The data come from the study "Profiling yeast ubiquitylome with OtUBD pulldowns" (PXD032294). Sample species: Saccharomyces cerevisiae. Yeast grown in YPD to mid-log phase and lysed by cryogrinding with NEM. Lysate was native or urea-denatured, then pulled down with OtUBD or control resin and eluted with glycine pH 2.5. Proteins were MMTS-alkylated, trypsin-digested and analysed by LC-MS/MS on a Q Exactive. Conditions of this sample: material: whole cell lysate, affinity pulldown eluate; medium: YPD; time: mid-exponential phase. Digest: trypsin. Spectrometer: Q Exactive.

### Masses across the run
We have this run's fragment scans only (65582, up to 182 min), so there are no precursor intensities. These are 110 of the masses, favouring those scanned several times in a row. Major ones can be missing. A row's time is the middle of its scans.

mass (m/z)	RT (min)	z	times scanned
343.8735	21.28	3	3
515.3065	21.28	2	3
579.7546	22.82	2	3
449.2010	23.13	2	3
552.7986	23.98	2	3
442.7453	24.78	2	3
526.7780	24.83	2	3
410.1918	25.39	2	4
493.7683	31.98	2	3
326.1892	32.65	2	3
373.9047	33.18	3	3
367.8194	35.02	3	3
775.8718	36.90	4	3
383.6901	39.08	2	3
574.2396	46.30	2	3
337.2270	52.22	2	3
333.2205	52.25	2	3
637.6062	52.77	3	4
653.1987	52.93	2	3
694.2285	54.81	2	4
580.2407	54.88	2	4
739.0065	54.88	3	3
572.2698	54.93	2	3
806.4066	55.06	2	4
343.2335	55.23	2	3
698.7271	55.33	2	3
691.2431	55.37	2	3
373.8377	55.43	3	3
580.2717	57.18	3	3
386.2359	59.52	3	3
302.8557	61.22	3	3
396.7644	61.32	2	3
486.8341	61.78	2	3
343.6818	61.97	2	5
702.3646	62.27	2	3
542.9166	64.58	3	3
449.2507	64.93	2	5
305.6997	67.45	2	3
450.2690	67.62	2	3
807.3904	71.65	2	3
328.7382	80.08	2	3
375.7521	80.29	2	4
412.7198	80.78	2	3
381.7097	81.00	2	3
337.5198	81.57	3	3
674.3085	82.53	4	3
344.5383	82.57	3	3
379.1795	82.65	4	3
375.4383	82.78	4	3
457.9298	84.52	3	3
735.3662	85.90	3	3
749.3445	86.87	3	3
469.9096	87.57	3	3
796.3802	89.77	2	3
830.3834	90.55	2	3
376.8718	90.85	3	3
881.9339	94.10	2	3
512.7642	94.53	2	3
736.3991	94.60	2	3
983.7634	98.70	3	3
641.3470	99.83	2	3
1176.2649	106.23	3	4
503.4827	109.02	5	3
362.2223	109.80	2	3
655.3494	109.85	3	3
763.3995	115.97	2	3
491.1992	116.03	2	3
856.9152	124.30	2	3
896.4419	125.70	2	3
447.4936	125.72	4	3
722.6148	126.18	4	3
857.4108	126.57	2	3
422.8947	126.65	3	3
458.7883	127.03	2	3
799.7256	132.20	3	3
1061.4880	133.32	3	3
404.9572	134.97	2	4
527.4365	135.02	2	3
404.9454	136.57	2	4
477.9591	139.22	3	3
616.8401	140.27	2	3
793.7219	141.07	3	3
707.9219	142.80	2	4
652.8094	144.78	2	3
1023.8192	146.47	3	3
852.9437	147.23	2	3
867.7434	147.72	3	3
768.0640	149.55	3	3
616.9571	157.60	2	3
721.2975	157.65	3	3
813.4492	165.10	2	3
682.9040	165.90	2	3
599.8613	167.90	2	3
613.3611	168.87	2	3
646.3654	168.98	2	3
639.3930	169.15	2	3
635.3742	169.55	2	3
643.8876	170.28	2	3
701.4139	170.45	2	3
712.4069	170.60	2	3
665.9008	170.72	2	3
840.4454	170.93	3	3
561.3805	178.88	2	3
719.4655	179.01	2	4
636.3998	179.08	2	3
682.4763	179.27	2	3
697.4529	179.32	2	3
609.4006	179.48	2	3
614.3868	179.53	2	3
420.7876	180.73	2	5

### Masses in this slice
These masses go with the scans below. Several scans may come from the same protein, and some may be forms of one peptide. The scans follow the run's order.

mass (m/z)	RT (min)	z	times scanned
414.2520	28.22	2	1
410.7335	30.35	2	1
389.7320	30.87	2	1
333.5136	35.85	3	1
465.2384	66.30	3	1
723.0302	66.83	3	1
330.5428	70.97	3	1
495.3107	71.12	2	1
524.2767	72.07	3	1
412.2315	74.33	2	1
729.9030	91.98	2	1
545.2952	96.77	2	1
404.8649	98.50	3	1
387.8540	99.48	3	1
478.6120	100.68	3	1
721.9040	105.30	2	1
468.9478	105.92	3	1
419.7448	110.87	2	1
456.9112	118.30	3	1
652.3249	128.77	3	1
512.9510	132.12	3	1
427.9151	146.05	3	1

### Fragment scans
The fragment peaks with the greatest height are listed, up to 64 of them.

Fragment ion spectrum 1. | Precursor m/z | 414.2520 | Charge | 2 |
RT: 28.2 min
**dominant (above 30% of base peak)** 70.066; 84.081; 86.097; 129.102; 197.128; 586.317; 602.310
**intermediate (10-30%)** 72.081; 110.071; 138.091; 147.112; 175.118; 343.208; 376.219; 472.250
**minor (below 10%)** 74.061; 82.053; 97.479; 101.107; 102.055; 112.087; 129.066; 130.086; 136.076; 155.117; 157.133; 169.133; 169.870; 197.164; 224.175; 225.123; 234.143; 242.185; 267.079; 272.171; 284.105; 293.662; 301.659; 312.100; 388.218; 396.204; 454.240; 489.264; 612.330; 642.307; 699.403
Peak annotations:
  70.07 immonium P
  74.06 immonium T
  84.08 immonium K-NH3
  86.10 immonium L/I
  101.11 a1
  129.10 y1-H2O
  130.09 y1-NH3
  147.11 y1
  224.18 b2-H2O
  234.14 y2
  242.19 b2
  293.66 y6^2+
  388.22 y4
  489.26 y5
  586.32 y6
  699.40 y7
Peptide call: KLPTGPSK
Certainty: firm, 99%

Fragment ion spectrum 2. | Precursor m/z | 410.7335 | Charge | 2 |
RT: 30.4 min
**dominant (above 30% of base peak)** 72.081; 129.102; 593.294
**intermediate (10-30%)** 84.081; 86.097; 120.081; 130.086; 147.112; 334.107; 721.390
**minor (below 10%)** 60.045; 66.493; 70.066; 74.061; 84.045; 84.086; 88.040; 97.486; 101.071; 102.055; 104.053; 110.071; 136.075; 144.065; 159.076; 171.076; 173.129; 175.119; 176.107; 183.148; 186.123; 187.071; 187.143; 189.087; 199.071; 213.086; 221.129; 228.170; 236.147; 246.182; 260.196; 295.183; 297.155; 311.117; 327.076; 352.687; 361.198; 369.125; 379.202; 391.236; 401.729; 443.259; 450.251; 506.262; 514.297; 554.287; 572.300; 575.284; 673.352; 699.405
Peak annotations:
  60.05 immonium S
  72.08 immonium V
  84.08 immonium K-NH3
  86.10 immonium L/I
  88.04 immonium D
  104.05 immonium M
  129.10 y1-H2O
  130.09 y1-NH3
  147.11 y1
  228.17 b2
  260.20 y2
  334.11 SDM internal
  352.69 y6-NH3^2+
  361.20 y6^2+
  391.24 y3
  401.73 precursor-H2O^2+
  506.26 y4
  575.28 y5-H2O
  593.29 y5
  721.39 y6
Peptide call: VKSDMLK
Certainty: firm, 99%

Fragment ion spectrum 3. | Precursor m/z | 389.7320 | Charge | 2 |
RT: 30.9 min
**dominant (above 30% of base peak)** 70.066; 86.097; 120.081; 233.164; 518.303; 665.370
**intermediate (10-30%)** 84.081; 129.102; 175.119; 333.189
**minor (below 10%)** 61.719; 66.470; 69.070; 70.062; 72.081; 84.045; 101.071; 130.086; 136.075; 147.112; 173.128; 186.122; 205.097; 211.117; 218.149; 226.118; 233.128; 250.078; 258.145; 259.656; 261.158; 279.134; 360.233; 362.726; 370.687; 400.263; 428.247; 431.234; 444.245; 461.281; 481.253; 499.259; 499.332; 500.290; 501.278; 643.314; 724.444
Peak annotations:
  84.08 immonium K-NH3
  86.10 immonium L/I
  120.08 immonium F
  175.12 y1
  186.12 GK internal
  205.10 FG internal
  233.16 a2
  259.66 y5^2+
  261.16 b2
  333.19 y6^2+
  360.23 y3
  461.28 y4
  500.29 y5-H2O
  501.28 y5-NH3
  518.30 y5
  665.37 y6
Peptide call: IFGTGKR
Certainty: firm, 99%

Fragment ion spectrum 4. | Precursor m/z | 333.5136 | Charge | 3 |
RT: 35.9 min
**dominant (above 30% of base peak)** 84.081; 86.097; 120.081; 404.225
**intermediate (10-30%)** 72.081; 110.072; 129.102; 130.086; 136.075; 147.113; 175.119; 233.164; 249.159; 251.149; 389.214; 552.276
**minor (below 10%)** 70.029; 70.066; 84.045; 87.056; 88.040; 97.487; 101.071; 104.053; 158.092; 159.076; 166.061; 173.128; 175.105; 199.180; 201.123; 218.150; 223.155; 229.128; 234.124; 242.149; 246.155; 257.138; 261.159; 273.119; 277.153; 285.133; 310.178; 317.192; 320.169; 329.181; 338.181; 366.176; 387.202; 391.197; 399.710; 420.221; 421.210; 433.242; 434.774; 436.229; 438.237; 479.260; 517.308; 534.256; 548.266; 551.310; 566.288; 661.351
Peak annotations:
  84.05 immonium Q-NH3
  84.08 immonium K-NH3
  86.10 immonium L/I
  88.04 immonium D
  101.07 immonium Q
  110.07 immonium H
  129.10 y1-H2O
  130.09 y1-NH3
  147.11 y1
  173.13 a2
  201.12 b2
  218.15 y2
  320.17 b3-H2O
  329.18 y3-NH3
  338.18 b3
  366.18 HLD internal
  391.20 b7^2+
  399.71 y7^2+
  433.24 y4
  479.26 LHLD internal
  548.27 y5
  566.29 b5
  661.35 y6
Peptide call: SLHLDSQAK
Certainty: firm, 99%

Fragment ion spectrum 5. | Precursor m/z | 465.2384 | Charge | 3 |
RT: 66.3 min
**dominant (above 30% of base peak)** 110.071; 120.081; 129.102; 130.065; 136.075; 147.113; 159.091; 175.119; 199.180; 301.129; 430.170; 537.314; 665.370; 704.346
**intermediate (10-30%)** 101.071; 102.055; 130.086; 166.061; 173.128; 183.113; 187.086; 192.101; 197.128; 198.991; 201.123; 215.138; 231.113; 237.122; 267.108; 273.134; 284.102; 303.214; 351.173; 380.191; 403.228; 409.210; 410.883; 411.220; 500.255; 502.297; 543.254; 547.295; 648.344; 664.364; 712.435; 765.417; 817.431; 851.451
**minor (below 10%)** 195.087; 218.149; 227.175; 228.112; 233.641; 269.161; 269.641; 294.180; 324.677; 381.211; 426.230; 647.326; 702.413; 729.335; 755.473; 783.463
Peak annotations:
  101.07 immonium Q
  102.06 immonium E
  110.07 immonium H
  136.08 immonium Y
  159.09 immonium W
  175.12 y1
  233.64 y3^2+
  267.11 HE internal
  269.16 y4^2+
  273.13 a2
  301.13 b2
  303.21 y2
  324.68 y5-NH3^2+
  380.19 HEI internal
  410.88 y9^3+
  411.22 y9^3+ M+1
  426.23 y6^2+
  430.17 b3
  537.31 y4
  543.25 b4
  547.30 y8^2+
  648.34 y5-NH3
  665.37 y5
  729.34 b5
  851.45 y6
Peptide call: YHEIWQAYKR
Certainty: firm, 99%

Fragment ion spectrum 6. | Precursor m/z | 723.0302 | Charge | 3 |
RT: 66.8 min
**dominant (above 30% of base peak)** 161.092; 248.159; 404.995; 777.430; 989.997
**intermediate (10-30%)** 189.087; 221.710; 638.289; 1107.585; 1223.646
Peak annotations:
  161.09 a2
  189.09 b2
  248.16 y2
  777.43 y7
  990.00 y19^2+
  1107.59 y11
Peptide call: STPSKDSNKN[Deamidated]GSSVSTILDTK
Certainty: tentative, 50%
Not ruled out: STPSKDSN[Deamidated]KNGSSVSTILDTK - speculative, 10%; something else - tentative, 40%

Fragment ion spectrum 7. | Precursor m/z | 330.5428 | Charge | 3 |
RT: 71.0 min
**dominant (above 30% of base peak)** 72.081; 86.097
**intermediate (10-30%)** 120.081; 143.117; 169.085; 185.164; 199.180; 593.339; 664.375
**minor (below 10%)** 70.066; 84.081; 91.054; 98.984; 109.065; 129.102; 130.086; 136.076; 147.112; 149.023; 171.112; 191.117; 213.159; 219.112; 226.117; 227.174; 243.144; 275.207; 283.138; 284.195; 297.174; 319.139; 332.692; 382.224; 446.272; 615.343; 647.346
Peak annotations:
  72.08 immonium V
  84.08 immonium K-NH3
  86.10 immonium L/I
  120.08 immonium F
  129.10 y1-H2O
  130.09 y1-NH3
  143.12 VA-CO internal
  147.11 y1
  171.11 VA internal
  185.16 LV-CO internal
  191.12 AF-CO internal
  199.18 a2
  213.16 LV internal
  219.11 AF internal
  227.17 b2
  243.14 NK internal
  275.21 y2
  284.20 LVA internal
  297.17 y5^2+
  319.14 FGN internal
  332.69 y6^2+
  382.22 y7^2+
  446.27 y4
  593.34 y5
  647.35 y6-NH3
  664.38 y6
Peptide call: LLVAFGNKK
Certainty: firm, 99%

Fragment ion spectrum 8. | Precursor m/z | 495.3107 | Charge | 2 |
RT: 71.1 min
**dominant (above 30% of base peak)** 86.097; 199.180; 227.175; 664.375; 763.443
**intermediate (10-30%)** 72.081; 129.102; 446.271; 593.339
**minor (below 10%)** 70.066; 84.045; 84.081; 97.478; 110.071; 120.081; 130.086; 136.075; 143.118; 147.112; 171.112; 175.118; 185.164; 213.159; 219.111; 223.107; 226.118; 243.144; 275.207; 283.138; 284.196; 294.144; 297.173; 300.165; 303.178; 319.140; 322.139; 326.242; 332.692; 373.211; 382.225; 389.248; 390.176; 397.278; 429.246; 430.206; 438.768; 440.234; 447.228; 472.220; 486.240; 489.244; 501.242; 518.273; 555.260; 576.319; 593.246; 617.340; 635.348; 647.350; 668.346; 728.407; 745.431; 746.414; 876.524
Same neutral mass as scan 7, in a different charge state and at about the same time. The peaks in common include that scan's y1, y2, y4, y5, y5^2+, y6, y6^2+ and y7^2+.
Peak annotations:
  72.08 immonium V
  84.08 immonium K-NH3
  86.10 immonium L/I
  120.08 immonium F
  129.10 y1-H2O
  130.09 y1-NH3
  143.12 VA-CO internal
  147.11 y1
  171.11 VA internal
  185.16 LV-CO internal
  199.18 a2
  213.16 LV internal
  219.11 AF internal
  227.18 b2
  243.14 NK internal
  275.21 y2
  284.20 LVA internal
  297.17 y5^2+
  300.17 GNK internal
  319.14 FGN internal
  326.24 b3
  332.69 y6^2+
  382.23 y7^2+
  389.25 y3
  390.18 AFGN internal
  397.28 b4
  429.25 y4-NH3
  438.77 y8^2+
  446.27 y4
  593.34 y5
  647.35 y6-NH3
  664.38 y6
  746.41 y7-NH3
  763.44 y7
  876.52 y8
Peptide call: LLVAFGNKK
Certainty: firm, 99%

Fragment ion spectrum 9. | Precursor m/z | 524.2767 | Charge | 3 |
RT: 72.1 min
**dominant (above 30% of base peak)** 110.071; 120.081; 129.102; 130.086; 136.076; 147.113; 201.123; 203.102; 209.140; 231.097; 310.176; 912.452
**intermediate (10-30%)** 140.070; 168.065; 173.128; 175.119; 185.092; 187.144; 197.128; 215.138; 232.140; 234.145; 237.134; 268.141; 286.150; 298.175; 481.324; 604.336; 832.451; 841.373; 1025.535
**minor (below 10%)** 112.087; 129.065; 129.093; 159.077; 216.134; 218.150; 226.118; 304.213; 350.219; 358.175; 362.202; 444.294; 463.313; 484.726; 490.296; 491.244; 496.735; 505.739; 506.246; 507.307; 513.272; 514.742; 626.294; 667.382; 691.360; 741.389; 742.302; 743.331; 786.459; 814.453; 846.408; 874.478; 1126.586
Peak annotations:
  110.07 immonium H
  129.10 y1-H2O
  130.09 y1-NH3
  147.11 y1
  203.10 a2
  231.10 b2
  362.20 y3
  491.24 y4
  513.27 y9^2+
  604.34 y5
  741.39 y6
  912.45 y8
  1025.54 y9
  1126.59 y10
Peptide call: TELTTIGNHIESQK
Certainty: good, 90%

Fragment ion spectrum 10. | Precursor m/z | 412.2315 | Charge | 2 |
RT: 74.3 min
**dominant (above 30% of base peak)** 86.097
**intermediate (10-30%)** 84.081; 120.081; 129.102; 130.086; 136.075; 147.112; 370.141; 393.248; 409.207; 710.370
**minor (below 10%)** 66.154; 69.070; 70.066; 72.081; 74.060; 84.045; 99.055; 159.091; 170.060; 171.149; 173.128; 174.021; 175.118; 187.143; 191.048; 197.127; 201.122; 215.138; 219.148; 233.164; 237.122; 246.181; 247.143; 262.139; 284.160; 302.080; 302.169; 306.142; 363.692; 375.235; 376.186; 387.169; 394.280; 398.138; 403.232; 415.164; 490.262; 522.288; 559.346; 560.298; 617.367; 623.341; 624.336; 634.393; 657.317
Peak annotations:
  74.06 immonium T
  84.08 immonium K-NH3
  86.10 immonium L/I
  120.08 immonium F
  129.10 y1-H2O
  130.09 y1-NH3
  147.11 y1
  173.13 a2
  187.14 TI-CO internal
  197.13 TI-H2O internal
  201.12 b2
  215.14 TI internal
  262.14 y2
  284.16 b3-H2O
  302.17 b3
  376.19 IFD internal
  409.21 y3
  522.29 y4
  623.34 y5
  710.37 y6
Peptide call: ISTIFDK
Certainty: firm, 99%

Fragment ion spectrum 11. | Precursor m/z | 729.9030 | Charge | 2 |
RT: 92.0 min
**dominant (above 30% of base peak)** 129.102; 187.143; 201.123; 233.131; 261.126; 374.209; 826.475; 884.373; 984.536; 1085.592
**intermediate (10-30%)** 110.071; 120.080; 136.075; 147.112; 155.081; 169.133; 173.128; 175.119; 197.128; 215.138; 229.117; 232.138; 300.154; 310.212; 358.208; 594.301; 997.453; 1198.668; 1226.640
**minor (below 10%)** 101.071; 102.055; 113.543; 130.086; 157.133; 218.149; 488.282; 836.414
Peak annotations:
  101.07 immonium Q
  129.10 y1-H2O
  130.09 y1-NH3
  147.11 y1
  187.14 IT-CO internal
  197.13 b2-CH4SO
  215.14 IT internal
  233.13 a2
  261.13 b2
  310.21 b3-CH4SO
  374.21 b3
  488.28 y4
  826.48 y7
  984.54 y9
  1085.59 y10
  1198.67 y11
Peptide call: M[Oxidation]LITGTPLQNNIK
Certainty: firm, 99%

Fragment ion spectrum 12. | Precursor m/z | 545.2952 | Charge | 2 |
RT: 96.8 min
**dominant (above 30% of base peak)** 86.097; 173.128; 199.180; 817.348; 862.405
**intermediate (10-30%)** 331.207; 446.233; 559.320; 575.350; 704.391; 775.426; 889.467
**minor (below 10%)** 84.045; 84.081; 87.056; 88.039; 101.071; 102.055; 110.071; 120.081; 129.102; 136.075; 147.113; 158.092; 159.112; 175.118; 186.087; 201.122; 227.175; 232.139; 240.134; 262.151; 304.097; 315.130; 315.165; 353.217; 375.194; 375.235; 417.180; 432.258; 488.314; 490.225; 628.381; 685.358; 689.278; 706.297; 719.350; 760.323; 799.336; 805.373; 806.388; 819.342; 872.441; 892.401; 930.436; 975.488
Peak annotations:
  84.05 immonium E-H2O
  86.10 immonium L/I
  87.06 immonium N
  102.06 immonium E
  158.09 y1-NH3
  173.13 a2
  175.12 y1
  186.09 NA internal
  199.18 LL-CO internal
  201.12 b2
  227.18 LL internal
  262.15 y2
  315.13 NAE internal
  315.17 b3
  375.24 y3
  488.31 y4
  575.35 y5
  704.39 y6
  775.43 y7
  872.44 y8-NH3
  889.47 y8
Peptide call: SLNAESLLSR
Certainty: good, 90%

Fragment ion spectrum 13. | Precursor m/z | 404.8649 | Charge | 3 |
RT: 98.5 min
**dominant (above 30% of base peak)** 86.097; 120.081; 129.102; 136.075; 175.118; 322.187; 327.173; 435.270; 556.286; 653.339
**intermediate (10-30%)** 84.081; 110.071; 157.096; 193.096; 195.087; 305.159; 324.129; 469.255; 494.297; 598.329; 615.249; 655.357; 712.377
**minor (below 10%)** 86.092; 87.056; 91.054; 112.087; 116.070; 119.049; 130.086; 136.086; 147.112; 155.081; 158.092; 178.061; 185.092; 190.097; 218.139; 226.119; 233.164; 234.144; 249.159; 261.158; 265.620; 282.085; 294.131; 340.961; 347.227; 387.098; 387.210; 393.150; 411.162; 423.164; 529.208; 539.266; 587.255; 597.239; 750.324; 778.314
Peak annotations:
  86.10 immonium L/I
  110.07 immonium H
  112.09 immonium R-NH3
  120.08 immonium F
  136.08 immonium Y
  158.09 y1-NH3
  175.12 y1
  195.09 b2
  218.14 y3^2+
  233.16 IF-CO internal
  261.16 IF internal
  305.16 y2-NH3
  322.19 y2
  324.13 b3
  393.15 b4-H2O
  411.16 b4
  435.27 y3
  587.26 a6
  597.24 b6-H2O
  598.33 y4
  615.25 b6
  655.36 y5
  778.31 b7
Peptide call: GHESFGYIFR
Certainty: firm, 99%

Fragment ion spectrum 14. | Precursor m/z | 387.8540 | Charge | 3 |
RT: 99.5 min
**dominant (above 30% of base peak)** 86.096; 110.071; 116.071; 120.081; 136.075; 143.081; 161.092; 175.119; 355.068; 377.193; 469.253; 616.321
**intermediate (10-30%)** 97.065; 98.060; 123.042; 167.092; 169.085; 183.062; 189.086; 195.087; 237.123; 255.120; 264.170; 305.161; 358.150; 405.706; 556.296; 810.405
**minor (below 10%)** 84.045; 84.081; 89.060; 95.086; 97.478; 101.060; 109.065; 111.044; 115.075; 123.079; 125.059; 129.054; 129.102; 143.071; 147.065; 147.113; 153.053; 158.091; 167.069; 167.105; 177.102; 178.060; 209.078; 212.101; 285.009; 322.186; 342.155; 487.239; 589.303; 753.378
Peak annotations:
  110.07 immonium H
  120.08 immonium F
  136.08 immonium Y
  158.09 y1-NH3
  161.09 a2
  167.09 GH-CO internal
  175.12 y1
  189.09 b2
  195.09 GH internal
  305.16 y2-NH3
  322.19 y2
  342.16 GHF internal
  358.15 YGH internal
  377.19 y5^2+
  405.71 y6^2+
  469.25 y3
  487.24 y7^2+
  616.32 y4
  753.38 y5
  810.41 y6
Peptide call: STYGHFFFR
Certainty: firm, 99%

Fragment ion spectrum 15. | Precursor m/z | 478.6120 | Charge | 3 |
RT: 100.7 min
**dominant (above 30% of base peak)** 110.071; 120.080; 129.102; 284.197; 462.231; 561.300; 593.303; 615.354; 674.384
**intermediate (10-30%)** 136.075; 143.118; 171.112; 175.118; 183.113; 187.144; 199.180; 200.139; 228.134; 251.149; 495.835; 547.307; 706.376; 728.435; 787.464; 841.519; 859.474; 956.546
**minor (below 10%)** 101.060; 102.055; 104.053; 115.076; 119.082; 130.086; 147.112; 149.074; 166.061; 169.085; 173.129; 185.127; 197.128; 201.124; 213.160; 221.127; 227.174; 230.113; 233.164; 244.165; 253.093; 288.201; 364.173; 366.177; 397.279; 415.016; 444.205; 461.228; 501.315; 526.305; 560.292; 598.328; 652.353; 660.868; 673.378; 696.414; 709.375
Peak annotations:
  110.07 immonium H
  129.10 y1-H2O
  130.09 y1-NH3
  147.11 y1
  200.14 a2
  228.13 b2
  244.17 y2
  366.18 IHD internal
  501.32 y4
  547.31 y9^2+
  593.30 b5
  598.33 y5-NH3
  615.35 y5
  652.35 y11-NH3^2+
  660.87 y11^2+
  706.38 b6
  728.44 y6
  841.52 y7
  956.55 y8
Peptide call: INIHDILNTRPK
Certainty: firm, 99%

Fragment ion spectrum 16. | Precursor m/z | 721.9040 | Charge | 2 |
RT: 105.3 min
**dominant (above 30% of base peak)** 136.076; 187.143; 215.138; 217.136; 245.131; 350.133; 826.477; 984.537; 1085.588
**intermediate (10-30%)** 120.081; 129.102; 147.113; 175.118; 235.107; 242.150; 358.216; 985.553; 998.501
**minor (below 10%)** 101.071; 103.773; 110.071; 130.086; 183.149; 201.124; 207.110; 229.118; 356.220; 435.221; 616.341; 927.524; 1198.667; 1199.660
Relative to scan 11, this peptide measures about 16.00 Da lighter. The peaks in common include that scan's y1, y7, y9, y10 and y11. Moved by the same mass: scan 11's b2 to 245.13, b3 to 358.22.
Peak annotations:
  101.07 immonium Q
  129.10 y1-H2O
  130.09 y1-NH3
  147.11 y1
  187.14 IT-CO internal
  215.14 IT internal
  217.14 a2
  242.15 LQ internal
  245.13 b2
  358.22 b3
  616.34 y5
  826.48 y7
  927.52 y8
  984.54 y9
  1085.59 y10
  1198.67 y11
Peptide call: MLITGTPLQNNIK
Certainty: firm, 99%

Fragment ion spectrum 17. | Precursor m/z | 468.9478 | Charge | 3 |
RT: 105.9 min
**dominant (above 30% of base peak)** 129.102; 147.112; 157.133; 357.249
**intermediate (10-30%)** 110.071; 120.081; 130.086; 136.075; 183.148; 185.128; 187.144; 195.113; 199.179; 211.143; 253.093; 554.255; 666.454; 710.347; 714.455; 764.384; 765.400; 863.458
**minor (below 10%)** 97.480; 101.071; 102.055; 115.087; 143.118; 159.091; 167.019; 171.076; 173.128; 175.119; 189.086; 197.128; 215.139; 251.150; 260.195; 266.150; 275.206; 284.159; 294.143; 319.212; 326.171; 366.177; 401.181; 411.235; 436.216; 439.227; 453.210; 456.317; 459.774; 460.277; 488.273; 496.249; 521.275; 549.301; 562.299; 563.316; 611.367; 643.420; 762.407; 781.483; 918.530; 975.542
Peak annotations:
  110.07 immonium H
  129.10 y1-H2O
  130.09 y1-NH3
  147.11 y1
  157.13 a2
  171.08 TS-H2O internal
  183.15 PL-CO internal
  185.13 b2
  187.14 IT-CO internal
  189.09 TS internal
  197.13 VP internal
  211.14 PL internal
  215.14 IT internal
  251.15 LH internal
  253.09 HD internal
  260.20 y2
  326.17 DPL internal
  357.25 y3
  366.18 LHD internal
  439.23 TSLH internal
  453.21 SLHD internal
  456.32 y4
  459.77 y8^2+
  460.28 y8^2+ M+1
  666.45 y6
  781.48 y7
  918.53 y8
Peptide call: AITSLHDPLVPIK with an M+1 precursor
Certainty: firm, 99%

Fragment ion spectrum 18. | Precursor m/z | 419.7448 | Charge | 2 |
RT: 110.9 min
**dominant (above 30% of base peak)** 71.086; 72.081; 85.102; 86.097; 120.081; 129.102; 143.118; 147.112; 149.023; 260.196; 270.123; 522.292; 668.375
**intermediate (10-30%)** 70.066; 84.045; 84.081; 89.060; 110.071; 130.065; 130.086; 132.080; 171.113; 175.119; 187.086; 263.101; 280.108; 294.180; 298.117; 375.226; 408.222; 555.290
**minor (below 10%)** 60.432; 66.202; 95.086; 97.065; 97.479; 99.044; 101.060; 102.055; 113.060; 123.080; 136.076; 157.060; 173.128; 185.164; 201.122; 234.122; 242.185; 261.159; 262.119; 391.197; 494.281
Peak annotations:
  72.08 immonium V
  84.08 immonium K-NH3
  86.10 immonium L/I
  120.08 immonium F
  129.10 y1-H2O
  130.09 y1-NH3
  143.12 a2
  147.11 y1
  171.11 b2
  234.12 FN-CO internal
  261.16 LF internal
  262.12 FN internal
  294.18 y2
  391.20 y3-NH3
  408.22 y3
  555.29 y4
  668.38 y5
Peptide call: AVLFNFK
Certainty: firm, 98%

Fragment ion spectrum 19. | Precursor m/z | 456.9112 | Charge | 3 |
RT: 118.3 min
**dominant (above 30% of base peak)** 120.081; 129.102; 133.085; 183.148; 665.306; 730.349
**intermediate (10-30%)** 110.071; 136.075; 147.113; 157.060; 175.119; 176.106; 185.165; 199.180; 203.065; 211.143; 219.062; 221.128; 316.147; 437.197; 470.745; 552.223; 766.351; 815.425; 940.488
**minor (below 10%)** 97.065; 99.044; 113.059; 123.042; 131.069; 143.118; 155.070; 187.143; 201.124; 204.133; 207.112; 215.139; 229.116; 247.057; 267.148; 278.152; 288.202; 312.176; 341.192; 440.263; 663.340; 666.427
Peak annotations:
  110.07 immonium H
  129.10 y1-H2O
  131.07 y2-NH3^2+
  147.11 y1
  203.07 b2
  278.15 y2
  316.15 b3
  470.75 y8^2+
  730.35 y6
  940.49 y8
Peptide call: SDLLPISLHDMK
Certainty: firm, 99%

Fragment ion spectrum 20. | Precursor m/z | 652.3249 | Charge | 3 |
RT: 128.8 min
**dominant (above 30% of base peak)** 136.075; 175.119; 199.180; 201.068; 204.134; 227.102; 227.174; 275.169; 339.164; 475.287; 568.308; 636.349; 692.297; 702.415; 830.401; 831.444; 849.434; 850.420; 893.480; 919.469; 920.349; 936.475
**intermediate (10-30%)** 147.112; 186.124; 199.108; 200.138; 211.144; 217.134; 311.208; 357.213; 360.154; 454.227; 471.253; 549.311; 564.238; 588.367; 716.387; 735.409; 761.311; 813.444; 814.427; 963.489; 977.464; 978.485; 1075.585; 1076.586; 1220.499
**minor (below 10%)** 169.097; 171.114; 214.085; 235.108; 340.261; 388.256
Peak annotations:
  147.11 y1
  186.12 y2-H2O
  204.13 y2
  211.14 b2-NH3
  275.17 y3
  357.21 b3
  360.15 PFD internal
  388.26 y4
  454.23 b4-NH3
  471.25 b4
  475.29 y5
  568.31 b5
  588.37 y6
  702.42 y7
  813.44 y8-H2O
  814.43 y8-NH3
  830.40 b7
  831.44 y8
  977.46 b8
  978.49 y9
Peptide call: KVENPFDFM[Oxidation]ENISLAGK
Certainty: firm, 99%

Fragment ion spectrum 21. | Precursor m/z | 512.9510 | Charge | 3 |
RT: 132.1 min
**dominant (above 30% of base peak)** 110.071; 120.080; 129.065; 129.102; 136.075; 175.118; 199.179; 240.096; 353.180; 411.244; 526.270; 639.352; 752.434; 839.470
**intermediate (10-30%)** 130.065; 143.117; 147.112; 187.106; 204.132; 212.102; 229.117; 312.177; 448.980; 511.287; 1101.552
Peak annotations:
  110.07 immonium H
  175.12 y1
  187.11 VS internal
  229.12 LD internal
  240.10 b2-H2O
  312.18 y2
  353.18 b3-H2O
  411.24 y3
  526.27 y4
  639.35 y5
  752.43 y6
  839.47 y7
Peptide call: EQLLDVSLLDVHR
Certainty: firm, 99%

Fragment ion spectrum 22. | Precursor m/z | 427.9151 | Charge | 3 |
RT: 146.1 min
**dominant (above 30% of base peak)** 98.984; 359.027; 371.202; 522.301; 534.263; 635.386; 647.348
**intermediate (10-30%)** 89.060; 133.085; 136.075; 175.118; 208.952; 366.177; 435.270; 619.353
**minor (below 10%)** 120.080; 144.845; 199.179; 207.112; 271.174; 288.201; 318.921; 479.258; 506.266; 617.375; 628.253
Peak annotations:
  120.08 b2-NH3^2+
  136.08 immonium Y
  175.12 y1
  271.17 y2-NH3
  288.20 y2
  371.20 b3
  435.27 y3
  506.27 a4
  522.30 y4
  534.26 b4
  617.38 y5-H2O
  619.35 a5
  635.39 y5
  647.35 b5
Peptide call: RVDYLLSFLR
Certainty: firm, 99%

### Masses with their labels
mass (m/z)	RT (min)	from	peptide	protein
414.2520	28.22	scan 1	KLPTGPSK	CHD1
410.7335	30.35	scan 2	VKSDMLK	RNR2
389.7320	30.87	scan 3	IFGTGKR	RPS24A
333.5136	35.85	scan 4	SLHLDSQAK	MET22
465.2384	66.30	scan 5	YHEIWQAYKR	RNR2
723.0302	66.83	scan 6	STPSKDSNKN[Deamidated]GSSVSTILDTK (only a guess)	MIC10, if the peptide is right
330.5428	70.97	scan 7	LLVAFGNKK	RNR2
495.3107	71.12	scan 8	LLVAFGNKK	RNR2
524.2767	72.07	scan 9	TELTTIGNHIESQK	CHD1
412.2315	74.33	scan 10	ISTIFDK	TOP2
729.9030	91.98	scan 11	M[Oxidation]LITGTPLQNNIK	CHD1
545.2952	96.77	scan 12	SLNAESLLSR	CHD1
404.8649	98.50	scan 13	GHESFGYIFR	MET22
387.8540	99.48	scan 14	STYGHFFFR	DET1
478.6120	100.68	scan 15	INIHDILNTRPK	RTP1
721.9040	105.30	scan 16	MLITGTPLQNNIK	CHD1
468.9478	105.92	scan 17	AITSLHDPLVPIK with an M+1 precursor	RTP1
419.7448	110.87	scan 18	AVLFNFK	CHD1
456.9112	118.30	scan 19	SDLLPISLHDMK	RTP1
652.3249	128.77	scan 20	KVENPFDFM[Oxidation]ENISLAGK	RNR2
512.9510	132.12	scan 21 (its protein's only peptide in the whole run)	EQLLDVSLLDVHR	CYM1 (rests on one peptide)
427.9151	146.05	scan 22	RVDYLLSFLR	CHD1

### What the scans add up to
- Scans 1, 9, 11, 12, 16, 18 and 22: 6 peptides of Chromo domain-containing protein 1 (CHD1, P32657). These scans cover residues 538-550, 1117-1123, 1127-1136, 1256-1265, 1281-1288 and 1410-1423 of its 1468 residues.
- Scans 2, 5, 7, 8 and 20: 4 peptides of Ribonucleoside-diphosphate reductase small chain 1 (RNR2, P09938). These scans cover residues 39-45, 93-102, 338-346 and 349-365 of its 399 residues.
- Scans 4 and 13: 2 peptides of 3'(2'),5'-bisphosphate nucleotidase (MET22, P32179). These scans cover residues 190-199 and 259-267 of its 357 residues.
- Scans 15, 17 and 19: 3 peptides of RNA polymerase II assembly factor RTP1 (RTP1, Q12751). These scans cover residues 9-20, 96-107 and 735-747 of its 981 residues.